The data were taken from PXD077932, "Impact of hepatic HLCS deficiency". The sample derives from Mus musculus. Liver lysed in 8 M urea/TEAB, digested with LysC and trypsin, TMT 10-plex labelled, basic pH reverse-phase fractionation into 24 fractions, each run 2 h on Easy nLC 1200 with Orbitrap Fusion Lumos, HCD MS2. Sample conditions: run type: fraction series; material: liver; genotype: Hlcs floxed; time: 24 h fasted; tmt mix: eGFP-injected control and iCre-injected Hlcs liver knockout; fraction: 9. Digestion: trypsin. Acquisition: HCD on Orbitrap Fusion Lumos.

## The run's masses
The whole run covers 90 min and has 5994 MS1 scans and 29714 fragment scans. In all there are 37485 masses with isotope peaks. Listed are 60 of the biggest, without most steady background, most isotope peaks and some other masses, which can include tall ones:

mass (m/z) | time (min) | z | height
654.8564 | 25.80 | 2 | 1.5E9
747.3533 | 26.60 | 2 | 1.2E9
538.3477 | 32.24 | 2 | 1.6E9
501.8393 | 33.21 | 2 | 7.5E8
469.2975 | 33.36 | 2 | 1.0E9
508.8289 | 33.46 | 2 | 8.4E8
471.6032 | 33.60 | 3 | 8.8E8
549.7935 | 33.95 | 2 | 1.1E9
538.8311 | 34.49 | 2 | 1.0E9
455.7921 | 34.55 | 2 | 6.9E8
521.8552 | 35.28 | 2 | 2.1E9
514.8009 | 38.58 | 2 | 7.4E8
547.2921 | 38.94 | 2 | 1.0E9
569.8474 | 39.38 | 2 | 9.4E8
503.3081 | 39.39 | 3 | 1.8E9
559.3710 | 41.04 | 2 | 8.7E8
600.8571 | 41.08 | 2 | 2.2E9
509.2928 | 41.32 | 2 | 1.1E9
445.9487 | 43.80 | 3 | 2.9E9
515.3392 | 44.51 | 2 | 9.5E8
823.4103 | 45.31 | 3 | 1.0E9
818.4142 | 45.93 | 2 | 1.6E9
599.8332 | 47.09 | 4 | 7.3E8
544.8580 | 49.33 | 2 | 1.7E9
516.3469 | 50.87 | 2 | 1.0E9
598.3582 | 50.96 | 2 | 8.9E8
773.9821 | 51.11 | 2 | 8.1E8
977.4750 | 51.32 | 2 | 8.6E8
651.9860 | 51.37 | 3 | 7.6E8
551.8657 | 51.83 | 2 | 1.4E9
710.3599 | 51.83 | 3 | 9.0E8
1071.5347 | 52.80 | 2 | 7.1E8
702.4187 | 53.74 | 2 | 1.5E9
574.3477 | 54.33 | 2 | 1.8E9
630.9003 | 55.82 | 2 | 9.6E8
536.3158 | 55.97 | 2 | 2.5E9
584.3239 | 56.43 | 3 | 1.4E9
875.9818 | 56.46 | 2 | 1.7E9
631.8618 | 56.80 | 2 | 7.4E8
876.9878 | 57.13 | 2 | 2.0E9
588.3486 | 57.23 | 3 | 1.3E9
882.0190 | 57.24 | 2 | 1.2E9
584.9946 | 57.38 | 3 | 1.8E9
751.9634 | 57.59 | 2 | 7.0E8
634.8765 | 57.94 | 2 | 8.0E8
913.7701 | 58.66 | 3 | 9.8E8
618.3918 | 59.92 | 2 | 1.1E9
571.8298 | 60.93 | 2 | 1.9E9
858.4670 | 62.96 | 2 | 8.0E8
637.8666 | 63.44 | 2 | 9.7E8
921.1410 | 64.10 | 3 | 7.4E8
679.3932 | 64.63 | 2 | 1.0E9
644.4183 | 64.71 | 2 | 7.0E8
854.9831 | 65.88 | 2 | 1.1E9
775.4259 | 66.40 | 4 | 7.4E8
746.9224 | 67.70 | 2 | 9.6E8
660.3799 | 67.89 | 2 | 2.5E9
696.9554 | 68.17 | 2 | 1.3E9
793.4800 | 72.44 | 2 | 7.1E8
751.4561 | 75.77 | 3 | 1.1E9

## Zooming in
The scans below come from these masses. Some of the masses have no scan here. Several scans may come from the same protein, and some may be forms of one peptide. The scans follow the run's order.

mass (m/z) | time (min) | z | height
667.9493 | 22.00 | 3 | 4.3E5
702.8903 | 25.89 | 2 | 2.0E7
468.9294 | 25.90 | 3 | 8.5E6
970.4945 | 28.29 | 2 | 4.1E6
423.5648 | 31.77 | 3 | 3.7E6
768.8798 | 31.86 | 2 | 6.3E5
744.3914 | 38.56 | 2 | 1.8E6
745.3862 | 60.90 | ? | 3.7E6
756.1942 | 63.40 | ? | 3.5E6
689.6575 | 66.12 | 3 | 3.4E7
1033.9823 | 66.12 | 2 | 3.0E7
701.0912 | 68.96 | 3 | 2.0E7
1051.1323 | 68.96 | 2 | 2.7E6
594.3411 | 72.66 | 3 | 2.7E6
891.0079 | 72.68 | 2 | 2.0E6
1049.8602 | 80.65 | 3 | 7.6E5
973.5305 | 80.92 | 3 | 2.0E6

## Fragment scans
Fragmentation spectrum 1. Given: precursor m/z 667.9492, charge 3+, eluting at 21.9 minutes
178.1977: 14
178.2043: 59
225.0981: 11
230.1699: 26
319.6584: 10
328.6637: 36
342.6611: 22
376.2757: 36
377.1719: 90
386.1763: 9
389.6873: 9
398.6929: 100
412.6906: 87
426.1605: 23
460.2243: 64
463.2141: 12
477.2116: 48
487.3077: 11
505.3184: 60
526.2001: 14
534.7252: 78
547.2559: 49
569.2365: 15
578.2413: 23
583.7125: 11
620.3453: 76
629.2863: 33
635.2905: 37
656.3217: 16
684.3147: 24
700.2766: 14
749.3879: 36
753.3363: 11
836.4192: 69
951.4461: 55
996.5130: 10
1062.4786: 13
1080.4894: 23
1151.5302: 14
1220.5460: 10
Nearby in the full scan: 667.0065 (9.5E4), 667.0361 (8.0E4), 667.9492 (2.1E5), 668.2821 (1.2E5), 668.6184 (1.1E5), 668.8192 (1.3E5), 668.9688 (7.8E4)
Proposed sequence: [TMT6plex]-DDSHS[Phospho]AEDSEDEK[TMT6plex]
Reliability: 0.99
Source protein: Nuclear ubiquitous casein and cyclin-dependent kinase substrate 1 (Nucks1, Q80XU3)
Annotated peaks:
376.2757 → y1 +K[TMT6plex]
505.3184 → y2 +E
620.3453 → y3 +D
749.3879 → y4 +E
836.4192 → y5 +S
951.4461 → y6 +D
1080.4894 → y7 +E
1151.5302 → y8 +A
460.2243 → b2 +[TMT6plex]-DD
547.2559 → b3 +S
684.3147 → b4 +H
342.6611 → b4^2+
426.1605 → b5^2+ +S[Phospho]
526.2001 → b7^2+ +AE
583.7125 → b8^2+ +D
487.3077 → y2-H2O
1062.4786 → y7-H2O
1220.5460 → y9-H3PO4
753.3363 → b5-H3PO4
377.1719 → b5-H3PO4^2+
412.6906 → b6-H3PO4^2+
477.2116 → b7-H3PO4^2+
534.7252 → b8-H3PO4^2+
578.2413 → b9-H3PO4^2+
700.2766 → b11-H3PO4^2+
656.3217 → a4
635.2905 → precursor-H3PO4^3+
225.0981 → SH internal
230.1699 → whole tag

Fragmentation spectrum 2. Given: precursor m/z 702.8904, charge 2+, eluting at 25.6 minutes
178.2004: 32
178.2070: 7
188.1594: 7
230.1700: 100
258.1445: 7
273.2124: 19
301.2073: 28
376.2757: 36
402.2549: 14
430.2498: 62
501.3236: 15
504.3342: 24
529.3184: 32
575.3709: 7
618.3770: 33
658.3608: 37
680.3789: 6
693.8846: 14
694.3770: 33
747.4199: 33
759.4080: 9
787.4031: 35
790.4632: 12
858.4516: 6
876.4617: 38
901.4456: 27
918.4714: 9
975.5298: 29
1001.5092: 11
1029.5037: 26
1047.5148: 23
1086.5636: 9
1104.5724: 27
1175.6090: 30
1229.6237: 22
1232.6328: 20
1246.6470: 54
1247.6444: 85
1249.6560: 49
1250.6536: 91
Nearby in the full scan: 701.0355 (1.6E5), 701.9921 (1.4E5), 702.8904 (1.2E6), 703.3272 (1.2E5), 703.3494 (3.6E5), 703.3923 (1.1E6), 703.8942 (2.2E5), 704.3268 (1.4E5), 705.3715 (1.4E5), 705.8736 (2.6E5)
Proposed sequence: [TMT6plex]-AEVEENQK[TMT6plex]
Reliability: 0.99
Source protein: UDP-glucose:glycoprotein glucosyltransferase 1 (Uggt1, Q6P5E4)
Annotated peaks:
376.2757 → y1 +K[TMT6plex]
504.3342 → y2 +Q
618.3770 → y3 +N
747.4199 → y4 +E
876.4617 → y5 +E
975.5298 → y6 +V
1104.5724 → y7 +E
301.2073 → b1 +[TMT6plex]-A
430.2498 → b2 +E
529.3184 → b3 +V
658.3608 → b4 +E
787.4031 → b5 +E
901.4456 → b6 +N
1029.5037 → b7 +Q
858.4516 → y5-H2O
1086.5636 → y7-H2O
273.2124 → a1
402.2549 → a2
501.3236 → a3
759.4080 → a5
1001.5092 → a7
693.8846 → precursor-H2O^2+
694.3770 → precursor-NH3^2+
230.1700 → whole tag

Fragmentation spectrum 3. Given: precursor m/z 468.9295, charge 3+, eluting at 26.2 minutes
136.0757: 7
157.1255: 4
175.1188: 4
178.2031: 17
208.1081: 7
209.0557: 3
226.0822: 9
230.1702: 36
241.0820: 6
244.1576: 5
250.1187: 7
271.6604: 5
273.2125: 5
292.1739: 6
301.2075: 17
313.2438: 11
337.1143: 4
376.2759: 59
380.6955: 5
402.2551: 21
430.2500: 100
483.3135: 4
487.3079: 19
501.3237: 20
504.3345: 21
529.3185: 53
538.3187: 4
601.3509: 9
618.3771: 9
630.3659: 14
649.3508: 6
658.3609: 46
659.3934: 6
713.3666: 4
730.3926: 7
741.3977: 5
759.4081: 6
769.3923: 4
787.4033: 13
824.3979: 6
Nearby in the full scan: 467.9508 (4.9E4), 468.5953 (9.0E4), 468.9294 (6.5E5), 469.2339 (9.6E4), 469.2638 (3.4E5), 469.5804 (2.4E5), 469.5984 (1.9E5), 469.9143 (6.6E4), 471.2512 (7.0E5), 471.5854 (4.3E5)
Same neutral mass as scan 2, at another charge. Shared peaks include that scan's b1, b2, b3, b4, b5, y1, y2 and y3.
Proposed sequence: [TMT6plex]-AEVEENQK[TMT6plex]
Reliability: 0.99
Source protein: UDP-glucose:glycoprotein glucosyltransferase 1 (Uggt1, Q6P5E4)
Annotated peaks:
376.2759 → y1 +K[TMT6plex]
504.3345 → y2 +Q
618.3771 → y3 +N
301.2075 → b1 +[TMT6plex]-A
430.2500 → b2 +E
529.3185 → b3 +V
658.3609 → b4 +E
787.4033 → b5 +E
487.3079 → y2-NH3
244.1576 → y2-NH3^2+
601.3509 → y3-NH3
730.3926 → y4-NH3
769.3923 → b5-H2O
273.2125 → a1
402.2551 → a2
501.3237 → a3
630.3659 → a4
759.4081 → a5
230.1702 → whole tag

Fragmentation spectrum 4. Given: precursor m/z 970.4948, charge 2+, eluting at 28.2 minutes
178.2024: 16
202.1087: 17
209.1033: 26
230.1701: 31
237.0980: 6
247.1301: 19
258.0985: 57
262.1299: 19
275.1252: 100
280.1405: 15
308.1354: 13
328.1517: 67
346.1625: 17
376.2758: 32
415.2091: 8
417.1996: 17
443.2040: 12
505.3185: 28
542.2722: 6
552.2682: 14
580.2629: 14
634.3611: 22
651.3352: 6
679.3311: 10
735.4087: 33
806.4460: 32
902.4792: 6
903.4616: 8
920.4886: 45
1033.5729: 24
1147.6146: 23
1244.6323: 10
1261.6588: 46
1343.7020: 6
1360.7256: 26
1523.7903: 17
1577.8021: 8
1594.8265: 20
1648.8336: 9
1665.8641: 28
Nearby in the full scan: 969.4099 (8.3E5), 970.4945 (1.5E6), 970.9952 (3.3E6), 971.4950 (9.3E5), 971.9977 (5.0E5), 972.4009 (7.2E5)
Proposed sequence: HHAAYVNNLNATEEK[TMT6plex]
Reliability: 0.99
Source protein: Superoxide dismutase [Mn], mitochondrial (Sod2, P09671)
Annotated peaks:
376.2758 → y1 +K[TMT6plex]
505.3185 → y2 +E
634.3611 → y3 +E
735.4087 → y4 +T
806.4460 → y5 +A
920.4886 → y6 +N
1033.5729 → y7 +L
1147.6146 → y8 +N
1261.6588 → y9 +N
1360.7256 → y10 +V
1523.7903 → y11 +Y
1594.8265 → y12 +A
1665.8641 → y13 +A
275.1252 → b2 +HH
346.1625 → b3 +A
417.1996 → b4 +A
580.2629 → b5 +Y
679.3311 → b6 +V
902.4792 → y6-H2O
903.4616 → y6-NH3
1244.6323 → y9-NH3
1343.7020 → y10-NH3
1577.8021 → y12-NH3
1648.8336 → y13-NH3
328.1517 → b3-H2O
247.1301 → a2
552.2682 → a5
651.3352 → a6
209.1033 → HA internal
280.1405 → HAA internal
443.2040 → HAAY internal
230.1701 → whole tag

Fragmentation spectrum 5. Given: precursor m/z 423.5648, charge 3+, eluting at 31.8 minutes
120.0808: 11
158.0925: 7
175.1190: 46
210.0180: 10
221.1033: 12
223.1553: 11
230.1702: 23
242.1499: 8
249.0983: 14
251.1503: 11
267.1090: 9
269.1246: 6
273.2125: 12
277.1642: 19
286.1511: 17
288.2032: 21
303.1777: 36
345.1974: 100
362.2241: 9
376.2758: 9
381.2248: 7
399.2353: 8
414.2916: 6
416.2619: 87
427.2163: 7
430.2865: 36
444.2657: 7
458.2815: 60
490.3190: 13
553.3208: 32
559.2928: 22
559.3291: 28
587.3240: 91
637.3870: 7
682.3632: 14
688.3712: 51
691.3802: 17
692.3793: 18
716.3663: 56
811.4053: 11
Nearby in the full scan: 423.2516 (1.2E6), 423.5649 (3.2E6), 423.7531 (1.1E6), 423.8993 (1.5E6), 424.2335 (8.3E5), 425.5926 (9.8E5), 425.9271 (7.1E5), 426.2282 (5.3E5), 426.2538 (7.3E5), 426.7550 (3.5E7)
Proposed sequence: [TMT6plex]-DIEEHLQR
Reliability: 0.99
Source protein: E3 ubiquitin-protein ligase CHIP (Stub1, Q9WUD1)
Annotated peaks:
175.1190 → y1 +R
303.1777 → y2 +Q
416.2619 → y3 +L
553.3208 → y4 +H
277.1642 → y4^2+
682.3632 → y5 +E
811.4053 → y6 +E
345.1974 → b1 +[TMT6plex]-D
458.2815 → b2 +I
587.3240 → b3 +E
716.3663 → b4 +E
427.2163 → b5^2+ +H
158.0925 → y1-NH3
286.1511 → y2-NH3
399.2353 → y3-NH3
430.2865 → a2
559.3291 → a3
688.3712 → a4
223.1553 → HL-CO internal
242.1499 → LQ internal
249.0983 → EH-H2O internal
251.1503 → HL internal
267.1090 → EH internal
230.1702 → whole tag

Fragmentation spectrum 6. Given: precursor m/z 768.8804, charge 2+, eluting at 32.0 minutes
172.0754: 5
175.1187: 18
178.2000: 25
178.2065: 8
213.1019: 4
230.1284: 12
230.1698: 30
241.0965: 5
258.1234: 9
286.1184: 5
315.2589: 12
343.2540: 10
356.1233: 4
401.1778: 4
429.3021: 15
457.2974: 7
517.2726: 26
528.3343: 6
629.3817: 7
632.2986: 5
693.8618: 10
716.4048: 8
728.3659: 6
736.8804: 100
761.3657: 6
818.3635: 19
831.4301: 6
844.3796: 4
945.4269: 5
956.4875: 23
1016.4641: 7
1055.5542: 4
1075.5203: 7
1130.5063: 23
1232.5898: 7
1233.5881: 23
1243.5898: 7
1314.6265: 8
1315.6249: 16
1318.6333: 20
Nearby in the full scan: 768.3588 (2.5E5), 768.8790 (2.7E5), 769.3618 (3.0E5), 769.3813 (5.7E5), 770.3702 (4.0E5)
Proposed sequence: [TMT6plex]-INATM[Oxidation]EDVNER
Reliability: 0.99
Source protein: Ubiquitin conjugation factor E4 B (Ube4b, Q9ES00)
Annotated peaks:
175.1187 → y1 +R
517.2726 → y4 +VNE
632.2986 → y5 +D
343.2540 → b1 +[TMT6plex]-I
457.2974 → b2 +N
528.3343 → b3 +A
629.3817 → b4 +T
1233.5881 → b9
401.1778 → y3-NH3
844.3796 → y7-CH4SO
945.4269 → y8-CH4SO
1016.4641 → y9-CH4SO
1130.5063 → y10-CH4SO
956.4875 → b7-CH4SO
1055.5542 → b8-CH4SO
315.2589 → a1
429.3021 → a2
736.8804 → precursor-CH4SO^2+
230.1698 → whole tag

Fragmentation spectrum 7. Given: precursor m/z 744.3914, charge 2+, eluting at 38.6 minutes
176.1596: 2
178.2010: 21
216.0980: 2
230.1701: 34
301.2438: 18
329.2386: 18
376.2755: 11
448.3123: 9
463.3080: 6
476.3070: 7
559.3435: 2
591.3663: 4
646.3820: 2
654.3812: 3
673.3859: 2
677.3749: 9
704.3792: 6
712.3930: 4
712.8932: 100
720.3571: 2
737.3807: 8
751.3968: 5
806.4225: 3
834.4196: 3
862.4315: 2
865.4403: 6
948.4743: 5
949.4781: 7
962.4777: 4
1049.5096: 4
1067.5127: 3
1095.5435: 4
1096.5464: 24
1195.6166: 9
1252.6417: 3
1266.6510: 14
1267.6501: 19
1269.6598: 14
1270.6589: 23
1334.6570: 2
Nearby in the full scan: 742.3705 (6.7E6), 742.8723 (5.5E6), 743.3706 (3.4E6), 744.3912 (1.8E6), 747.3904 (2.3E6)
Proposed sequence: [TMT6plex]-VFM[Oxidation]NC[Carbamidomethyl]QSK[TMT6plex]
Reliability: 0.99
Source protein: UDP-glucose:glycoprotein glucosyltransferase 1 (Uggt1, Q6P5E4)
Annotated peaks:
376.2755 → y1 +K[TMT6plex]
463.3080 → y2 +S
591.3663 → y3 +Q
751.3968 → y4 +C[Carbamidomethyl]
865.4403 → y5 +N
329.2386 → b1 +[TMT6plex]-V
476.3070 → b2 +F
737.3807 → b4 +M[Oxidation]N
948.4743 → y6-CH4SO
1095.5435 → y7-CH4SO
559.3435 → b3-CH4SO
673.3859 → b4-CH4SO
720.3571 → b4-NH3
301.2438 → a1
448.3123 → a2
712.3930 → precursor-CH4SO^2+
230.1701 → whole tag

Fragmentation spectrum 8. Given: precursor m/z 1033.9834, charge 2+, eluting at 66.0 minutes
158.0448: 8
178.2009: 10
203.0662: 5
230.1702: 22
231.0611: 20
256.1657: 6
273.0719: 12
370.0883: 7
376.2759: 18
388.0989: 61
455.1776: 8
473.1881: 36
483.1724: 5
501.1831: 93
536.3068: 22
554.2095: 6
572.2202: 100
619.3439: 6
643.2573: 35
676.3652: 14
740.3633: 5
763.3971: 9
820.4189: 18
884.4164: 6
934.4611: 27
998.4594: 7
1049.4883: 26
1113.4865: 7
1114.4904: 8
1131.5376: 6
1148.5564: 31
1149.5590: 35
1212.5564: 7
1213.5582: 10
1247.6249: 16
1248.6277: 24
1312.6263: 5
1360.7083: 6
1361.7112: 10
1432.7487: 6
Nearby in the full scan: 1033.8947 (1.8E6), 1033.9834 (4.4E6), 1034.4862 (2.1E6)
Proposed sequence: [Acetyl]-DDDIAALVVDNGSGM[Oxidation]C[Carbamidomethyl]K[TMT6plex]
Reliability: 0.99
Source protein: Actin, cytoplasmic 1 (Actb, P60710)
Annotated peaks:
376.2759 → y1 +K[TMT6plex]
536.3068 → y2 +C[Carbamidomethyl]
740.3633 → y4 +GM[Oxidation]
884.4164 → y6 +GS
998.4594 → y7 +N
1113.4865 → y8 +D
1212.5564 → y9 +V
158.0448 → b1 +[Acetyl]-D
273.0719 → b2 +D
388.0989 → b3 +D
501.1831 → b4 +I
572.2202 → b5 +A
643.2573 → b6 +A
619.3439 → y3-CH4SO
676.3652 → y4-CH4SO
763.3971 → y5-CH4SO
820.4189 → y6-CH4SO
934.4611 → y7-CH4SO
1049.4883 → y8-CH4SO
1148.5564 → y9-CH4SO
1247.6249 → y10-CH4SO
1360.7083 → y11-CH4SO
370.0883 → b3-H2O
483.1724 → b4-H2O
554.2095 → b5-H2O
473.1881 → a4
203.0662 → DD-CO internal
231.0611 → DD internal
256.1657 → IAA internal
230.1702 → whole tag
1114.4904 → y8 isotope
1149.5590 → y9-CH4SO isotope
1213.5582 → y9 isotope

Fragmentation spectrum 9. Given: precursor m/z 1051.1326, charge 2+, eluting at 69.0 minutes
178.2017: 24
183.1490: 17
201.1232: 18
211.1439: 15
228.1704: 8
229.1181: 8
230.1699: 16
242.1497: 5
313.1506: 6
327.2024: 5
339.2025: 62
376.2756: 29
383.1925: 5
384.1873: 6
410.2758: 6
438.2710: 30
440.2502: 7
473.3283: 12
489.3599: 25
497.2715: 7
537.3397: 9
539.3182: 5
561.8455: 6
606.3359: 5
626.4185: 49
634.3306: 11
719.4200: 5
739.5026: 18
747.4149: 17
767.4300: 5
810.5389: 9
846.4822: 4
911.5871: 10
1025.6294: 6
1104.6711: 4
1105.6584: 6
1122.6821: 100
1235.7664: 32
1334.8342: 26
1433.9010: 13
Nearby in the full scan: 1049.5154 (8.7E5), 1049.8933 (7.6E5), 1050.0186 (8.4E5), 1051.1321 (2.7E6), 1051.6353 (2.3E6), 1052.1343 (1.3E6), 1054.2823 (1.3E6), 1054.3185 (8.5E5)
Proposed sequence: DITPLQVVLPNTALHLK[TMT6plex]
Reliability: 0.99
Source protein: Major vault protein (Mvp, Q9EQK5)
Annotated peaks:
376.2756 → y1 +K[TMT6plex]
489.3599 → y2 +L
626.4185 → y3 +H
739.5026 → y4 +L
810.5389 → y5 +A
911.5871 → y6 +T
1025.6294 → y7 +N
1122.6821 → y8 +P
561.8455 → y8^2+
1235.7664 → y9 +L
1334.8342 → y10 +V
1433.9010 → y11 +V
229.1181 → b2 +DI
767.4300 → b7
1104.6711 → y8-H2O
1105.6584 → y8-NH3
201.1232 → a2
183.1490 → PL-CO internal
211.1439 → PL internal
242.1497 → LQ internal
313.1506 → PNT internal
327.2024 → QVV internal
339.2025 → PLQ internal
384.1873 → PNTA internal
438.2710 → PLQV internal
440.2502 → TPLQ internal
497.2715 → PNTAL internal
537.3397 → PLQVV internal
634.3306 → PNTALH internal
230.1699 → whole tag

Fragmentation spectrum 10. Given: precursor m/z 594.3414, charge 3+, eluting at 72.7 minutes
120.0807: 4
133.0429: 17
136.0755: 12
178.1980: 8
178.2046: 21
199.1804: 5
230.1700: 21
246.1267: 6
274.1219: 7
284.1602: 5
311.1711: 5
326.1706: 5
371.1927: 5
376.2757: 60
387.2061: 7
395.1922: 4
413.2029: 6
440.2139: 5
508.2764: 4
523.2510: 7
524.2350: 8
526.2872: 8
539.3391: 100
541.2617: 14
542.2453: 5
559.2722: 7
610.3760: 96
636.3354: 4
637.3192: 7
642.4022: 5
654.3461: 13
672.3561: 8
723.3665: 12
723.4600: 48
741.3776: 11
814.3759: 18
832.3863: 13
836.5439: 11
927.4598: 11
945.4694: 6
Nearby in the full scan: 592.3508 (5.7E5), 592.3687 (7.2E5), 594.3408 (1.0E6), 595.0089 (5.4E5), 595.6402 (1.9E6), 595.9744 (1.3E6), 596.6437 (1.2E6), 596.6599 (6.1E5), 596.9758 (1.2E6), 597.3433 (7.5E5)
Proposed sequence: QSLETIC[Carbamidomethyl]LLLAYK[TMT6plex]
Reliability: 0.99
Source protein: Serine/threonine-protein phosphatase PP1-gamma catalytic subunit (Ppp1cc, P63087) (or a close relative)
Annotated peaks:
376.2757 → y1 +K[TMT6plex]
539.3391 → y2 +Y
610.3760 → y3 +A
723.4600 → y4 +L
836.5439 → y5 +L
559.2722 → b5
672.3561 → b6 +I
832.3863 → b7 +C[Carbamidomethyl]
945.4694 → b8 +L
311.1711 → b3-H2O
440.2139 → b4-H2O
541.2617 → b5-H2O
542.2453 → b5-NH3
654.3461 → b6-H2O
814.3759 → b7-H2O
927.4598 → b8-H2O
246.1267 → IC[Carbamidomethyl]-CO internal
274.1219 → IC[Carbamidomethyl] internal
387.2061 → IC[Carbamidomethyl]L internal
133.0429 → C(cam) immonium
136.0755 → Y immonium
230.1700 → whole tag

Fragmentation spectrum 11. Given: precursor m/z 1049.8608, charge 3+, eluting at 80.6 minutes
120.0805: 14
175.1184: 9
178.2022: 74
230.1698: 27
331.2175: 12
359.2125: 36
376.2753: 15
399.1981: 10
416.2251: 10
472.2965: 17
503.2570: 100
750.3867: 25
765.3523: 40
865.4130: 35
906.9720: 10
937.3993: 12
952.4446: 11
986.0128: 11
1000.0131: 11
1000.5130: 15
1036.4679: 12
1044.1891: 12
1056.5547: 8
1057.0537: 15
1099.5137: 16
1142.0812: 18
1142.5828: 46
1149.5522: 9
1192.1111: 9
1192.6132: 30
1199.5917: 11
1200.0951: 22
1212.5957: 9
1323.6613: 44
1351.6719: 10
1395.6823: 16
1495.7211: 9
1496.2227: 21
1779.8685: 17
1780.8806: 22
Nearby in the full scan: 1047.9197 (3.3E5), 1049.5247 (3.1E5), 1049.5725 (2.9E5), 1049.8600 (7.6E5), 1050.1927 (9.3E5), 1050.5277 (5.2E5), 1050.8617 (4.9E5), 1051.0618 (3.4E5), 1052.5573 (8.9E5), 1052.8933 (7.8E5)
Proposed sequence: [TMT6plex]-EIYDDSFIRPVTFWIVGDFDSPSGR
Reliability: 0.99
Source protein: UDP-glucose:glycoprotein glucosyltransferase 1 (Uggt1, Q6P5E4)
Annotated peaks:
175.1184 → y1 +R
416.2251 → y4 +PSG
503.2570 → y5 +S
765.3523 → y7 +FD
937.3993 → y9 +GD
1036.4679 → y10 +V
1149.5522 → y11 +I
1779.8685 → y16
1142.0812 → y20^2+
1199.5917 → y21^2+ +D
359.2125 → b1 +[TMT6plex]-E
472.2965 → b2 +I
750.3867 → b4 +YD
865.4130 → b5 +D
952.4446 → b6 +S
1099.5137 → b7 +F
1212.5957 → b8 +I
906.9720 → b13^2+
1000.0131 → b14^2+ +W
1056.5547 → b15^2+ +I
1192.1111 → b18^2+ +VGD
399.1981 → y4-NH3
1351.6719 → b9-NH3
331.2175 → a1
1044.1891 → precursor-NH3^3+
120.0805 → F immonium
230.1698 → whole tag
1000.5130 → b14^2+ isotope
1057.0537 → b15^2+ isotope
1142.5828 → y20^2+ isotope
1200.0951 → y21^2+ isotope
1780.8806 → y16 isotope

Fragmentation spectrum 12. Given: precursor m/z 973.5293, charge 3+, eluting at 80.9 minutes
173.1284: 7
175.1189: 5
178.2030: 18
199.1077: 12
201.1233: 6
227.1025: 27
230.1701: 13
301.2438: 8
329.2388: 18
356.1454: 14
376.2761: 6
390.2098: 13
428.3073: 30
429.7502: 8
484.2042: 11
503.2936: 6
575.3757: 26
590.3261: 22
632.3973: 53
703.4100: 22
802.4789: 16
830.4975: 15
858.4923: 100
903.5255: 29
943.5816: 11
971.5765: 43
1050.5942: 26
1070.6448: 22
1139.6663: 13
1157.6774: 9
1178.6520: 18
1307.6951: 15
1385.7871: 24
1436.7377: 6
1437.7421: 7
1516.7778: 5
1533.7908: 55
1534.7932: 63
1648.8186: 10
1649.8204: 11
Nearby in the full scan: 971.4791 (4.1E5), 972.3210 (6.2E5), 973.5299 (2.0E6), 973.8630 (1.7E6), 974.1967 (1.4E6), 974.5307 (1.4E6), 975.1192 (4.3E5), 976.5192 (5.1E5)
Proposed sequence: [TMT6plex]-VVFGPELVSLDPEEQFTVLSLSAGR
Reliability: 0.99
Source protein: Major vault protein (Mvp, Q9EQK5)
Annotated peaks:
175.1189 → y1 +R
390.2098 → y4 +SAG
503.2936 → y5 +L
590.3261 → y6 +S
703.4100 → y7 +L
802.4789 → y8 +V
903.5255 → y9 +T
1050.5942 → y10 +F
1178.6520 → y11 +Q
1307.6951 → y12 +E
1436.7377 → y13 +E
1533.7908 → y14 +P
1648.8186 → y15 +D
329.2388 → b1 +[TMT6plex]-V
428.3073 → b2 +V
575.3757 → b3 +F
632.3973 → b4 +G
858.4923 → b6 +PE
971.5765 → b7 +L
1070.6448 → b8 +V
1157.6774 → b9 +S
1385.7871 → b11 +LD
1516.7778 → y14-NH3
1139.6663 → b9-H2O
301.2438 → a1
830.4975 → a6
943.5816 → a7
173.1284 → SL-CO internal
199.1077 → PE-CO internal
201.1233 → SL internal
227.1025 → PE internal
356.1454 → PEE internal
484.2042 → PEEQ internal
230.1701 → whole tag
1437.7421 → y13 isotope
1534.7932 → y14 isotope
1649.8204 → y15 isotope

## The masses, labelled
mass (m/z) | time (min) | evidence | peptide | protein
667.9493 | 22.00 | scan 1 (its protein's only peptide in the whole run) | [TMT6plex]-DDSHS[Phospho]AEDSEDEK[TMT6plex] | Nucks1 (rests on one peptide)
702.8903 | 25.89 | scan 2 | [TMT6plex]-AEVEENQK[TMT6plex] | Uggt1
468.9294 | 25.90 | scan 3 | [TMT6plex]-AEVEENQK[TMT6plex] | Uggt1
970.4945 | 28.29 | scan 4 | HHAAYVNNLNATEEK[TMT6plex] | Sod2
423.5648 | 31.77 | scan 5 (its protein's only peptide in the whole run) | [TMT6plex]-DIEEHLQR | Stub1 (rests on one peptide)
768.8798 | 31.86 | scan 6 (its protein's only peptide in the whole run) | [TMT6plex]-INATM[Oxidation]EDVNER | Ube4b (rests on one peptide)
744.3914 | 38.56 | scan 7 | [TMT6plex]-VFM[Oxidation]NC[Carbamidomethyl]QSK[TMT6plex] | Uggt1
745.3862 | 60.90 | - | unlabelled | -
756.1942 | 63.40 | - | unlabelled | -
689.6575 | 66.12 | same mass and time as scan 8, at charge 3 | [Acetyl]-DDDIAALVVDNGSGM[Oxidation]C[Carbamidomethyl]K[TMT6plex] | Actb
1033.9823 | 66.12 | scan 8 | [Acetyl]-DDDIAALVVDNGSGM[Oxidation]C[Carbamidomethyl]K[TMT6plex] | Actb
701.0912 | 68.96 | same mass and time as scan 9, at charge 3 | DITPLQVVLPNTALHLK[TMT6plex] | Mvp
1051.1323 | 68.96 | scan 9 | DITPLQVVLPNTALHLK[TMT6plex] | Mvp
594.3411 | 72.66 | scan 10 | QSLETIC[Carbamidomethyl]LLLAYK[TMT6plex] | Ppp1cc (or a close relative)
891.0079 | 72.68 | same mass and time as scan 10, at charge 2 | QSLETIC[Carbamidomethyl]LLLAYK[TMT6plex] | Ppp1cc (or a close relative)
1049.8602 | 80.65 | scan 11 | [TMT6plex]-EIYDDSFIRPVTFWIVGDFDSPSGR | Uggt1
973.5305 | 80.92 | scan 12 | [TMT6plex]-VVFGPELVSLDPEEQFTVLSLSAGR | Mvp

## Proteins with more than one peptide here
- Scans 2, 3, 7 and 11: 3 peptides of UDP-glucose:glycoprotein glucosyltransferase 1 (Uggt1, Q6P5E4). These scans cover residues 371-378, 751-775 and 1020-1027 of its 1551 residues.
- Scans 9 and 12: 2 peptides of Major vault protein (Mvp, Q9EQK5). These scans cover residues 108-124 and 480-504 of its 861 residues.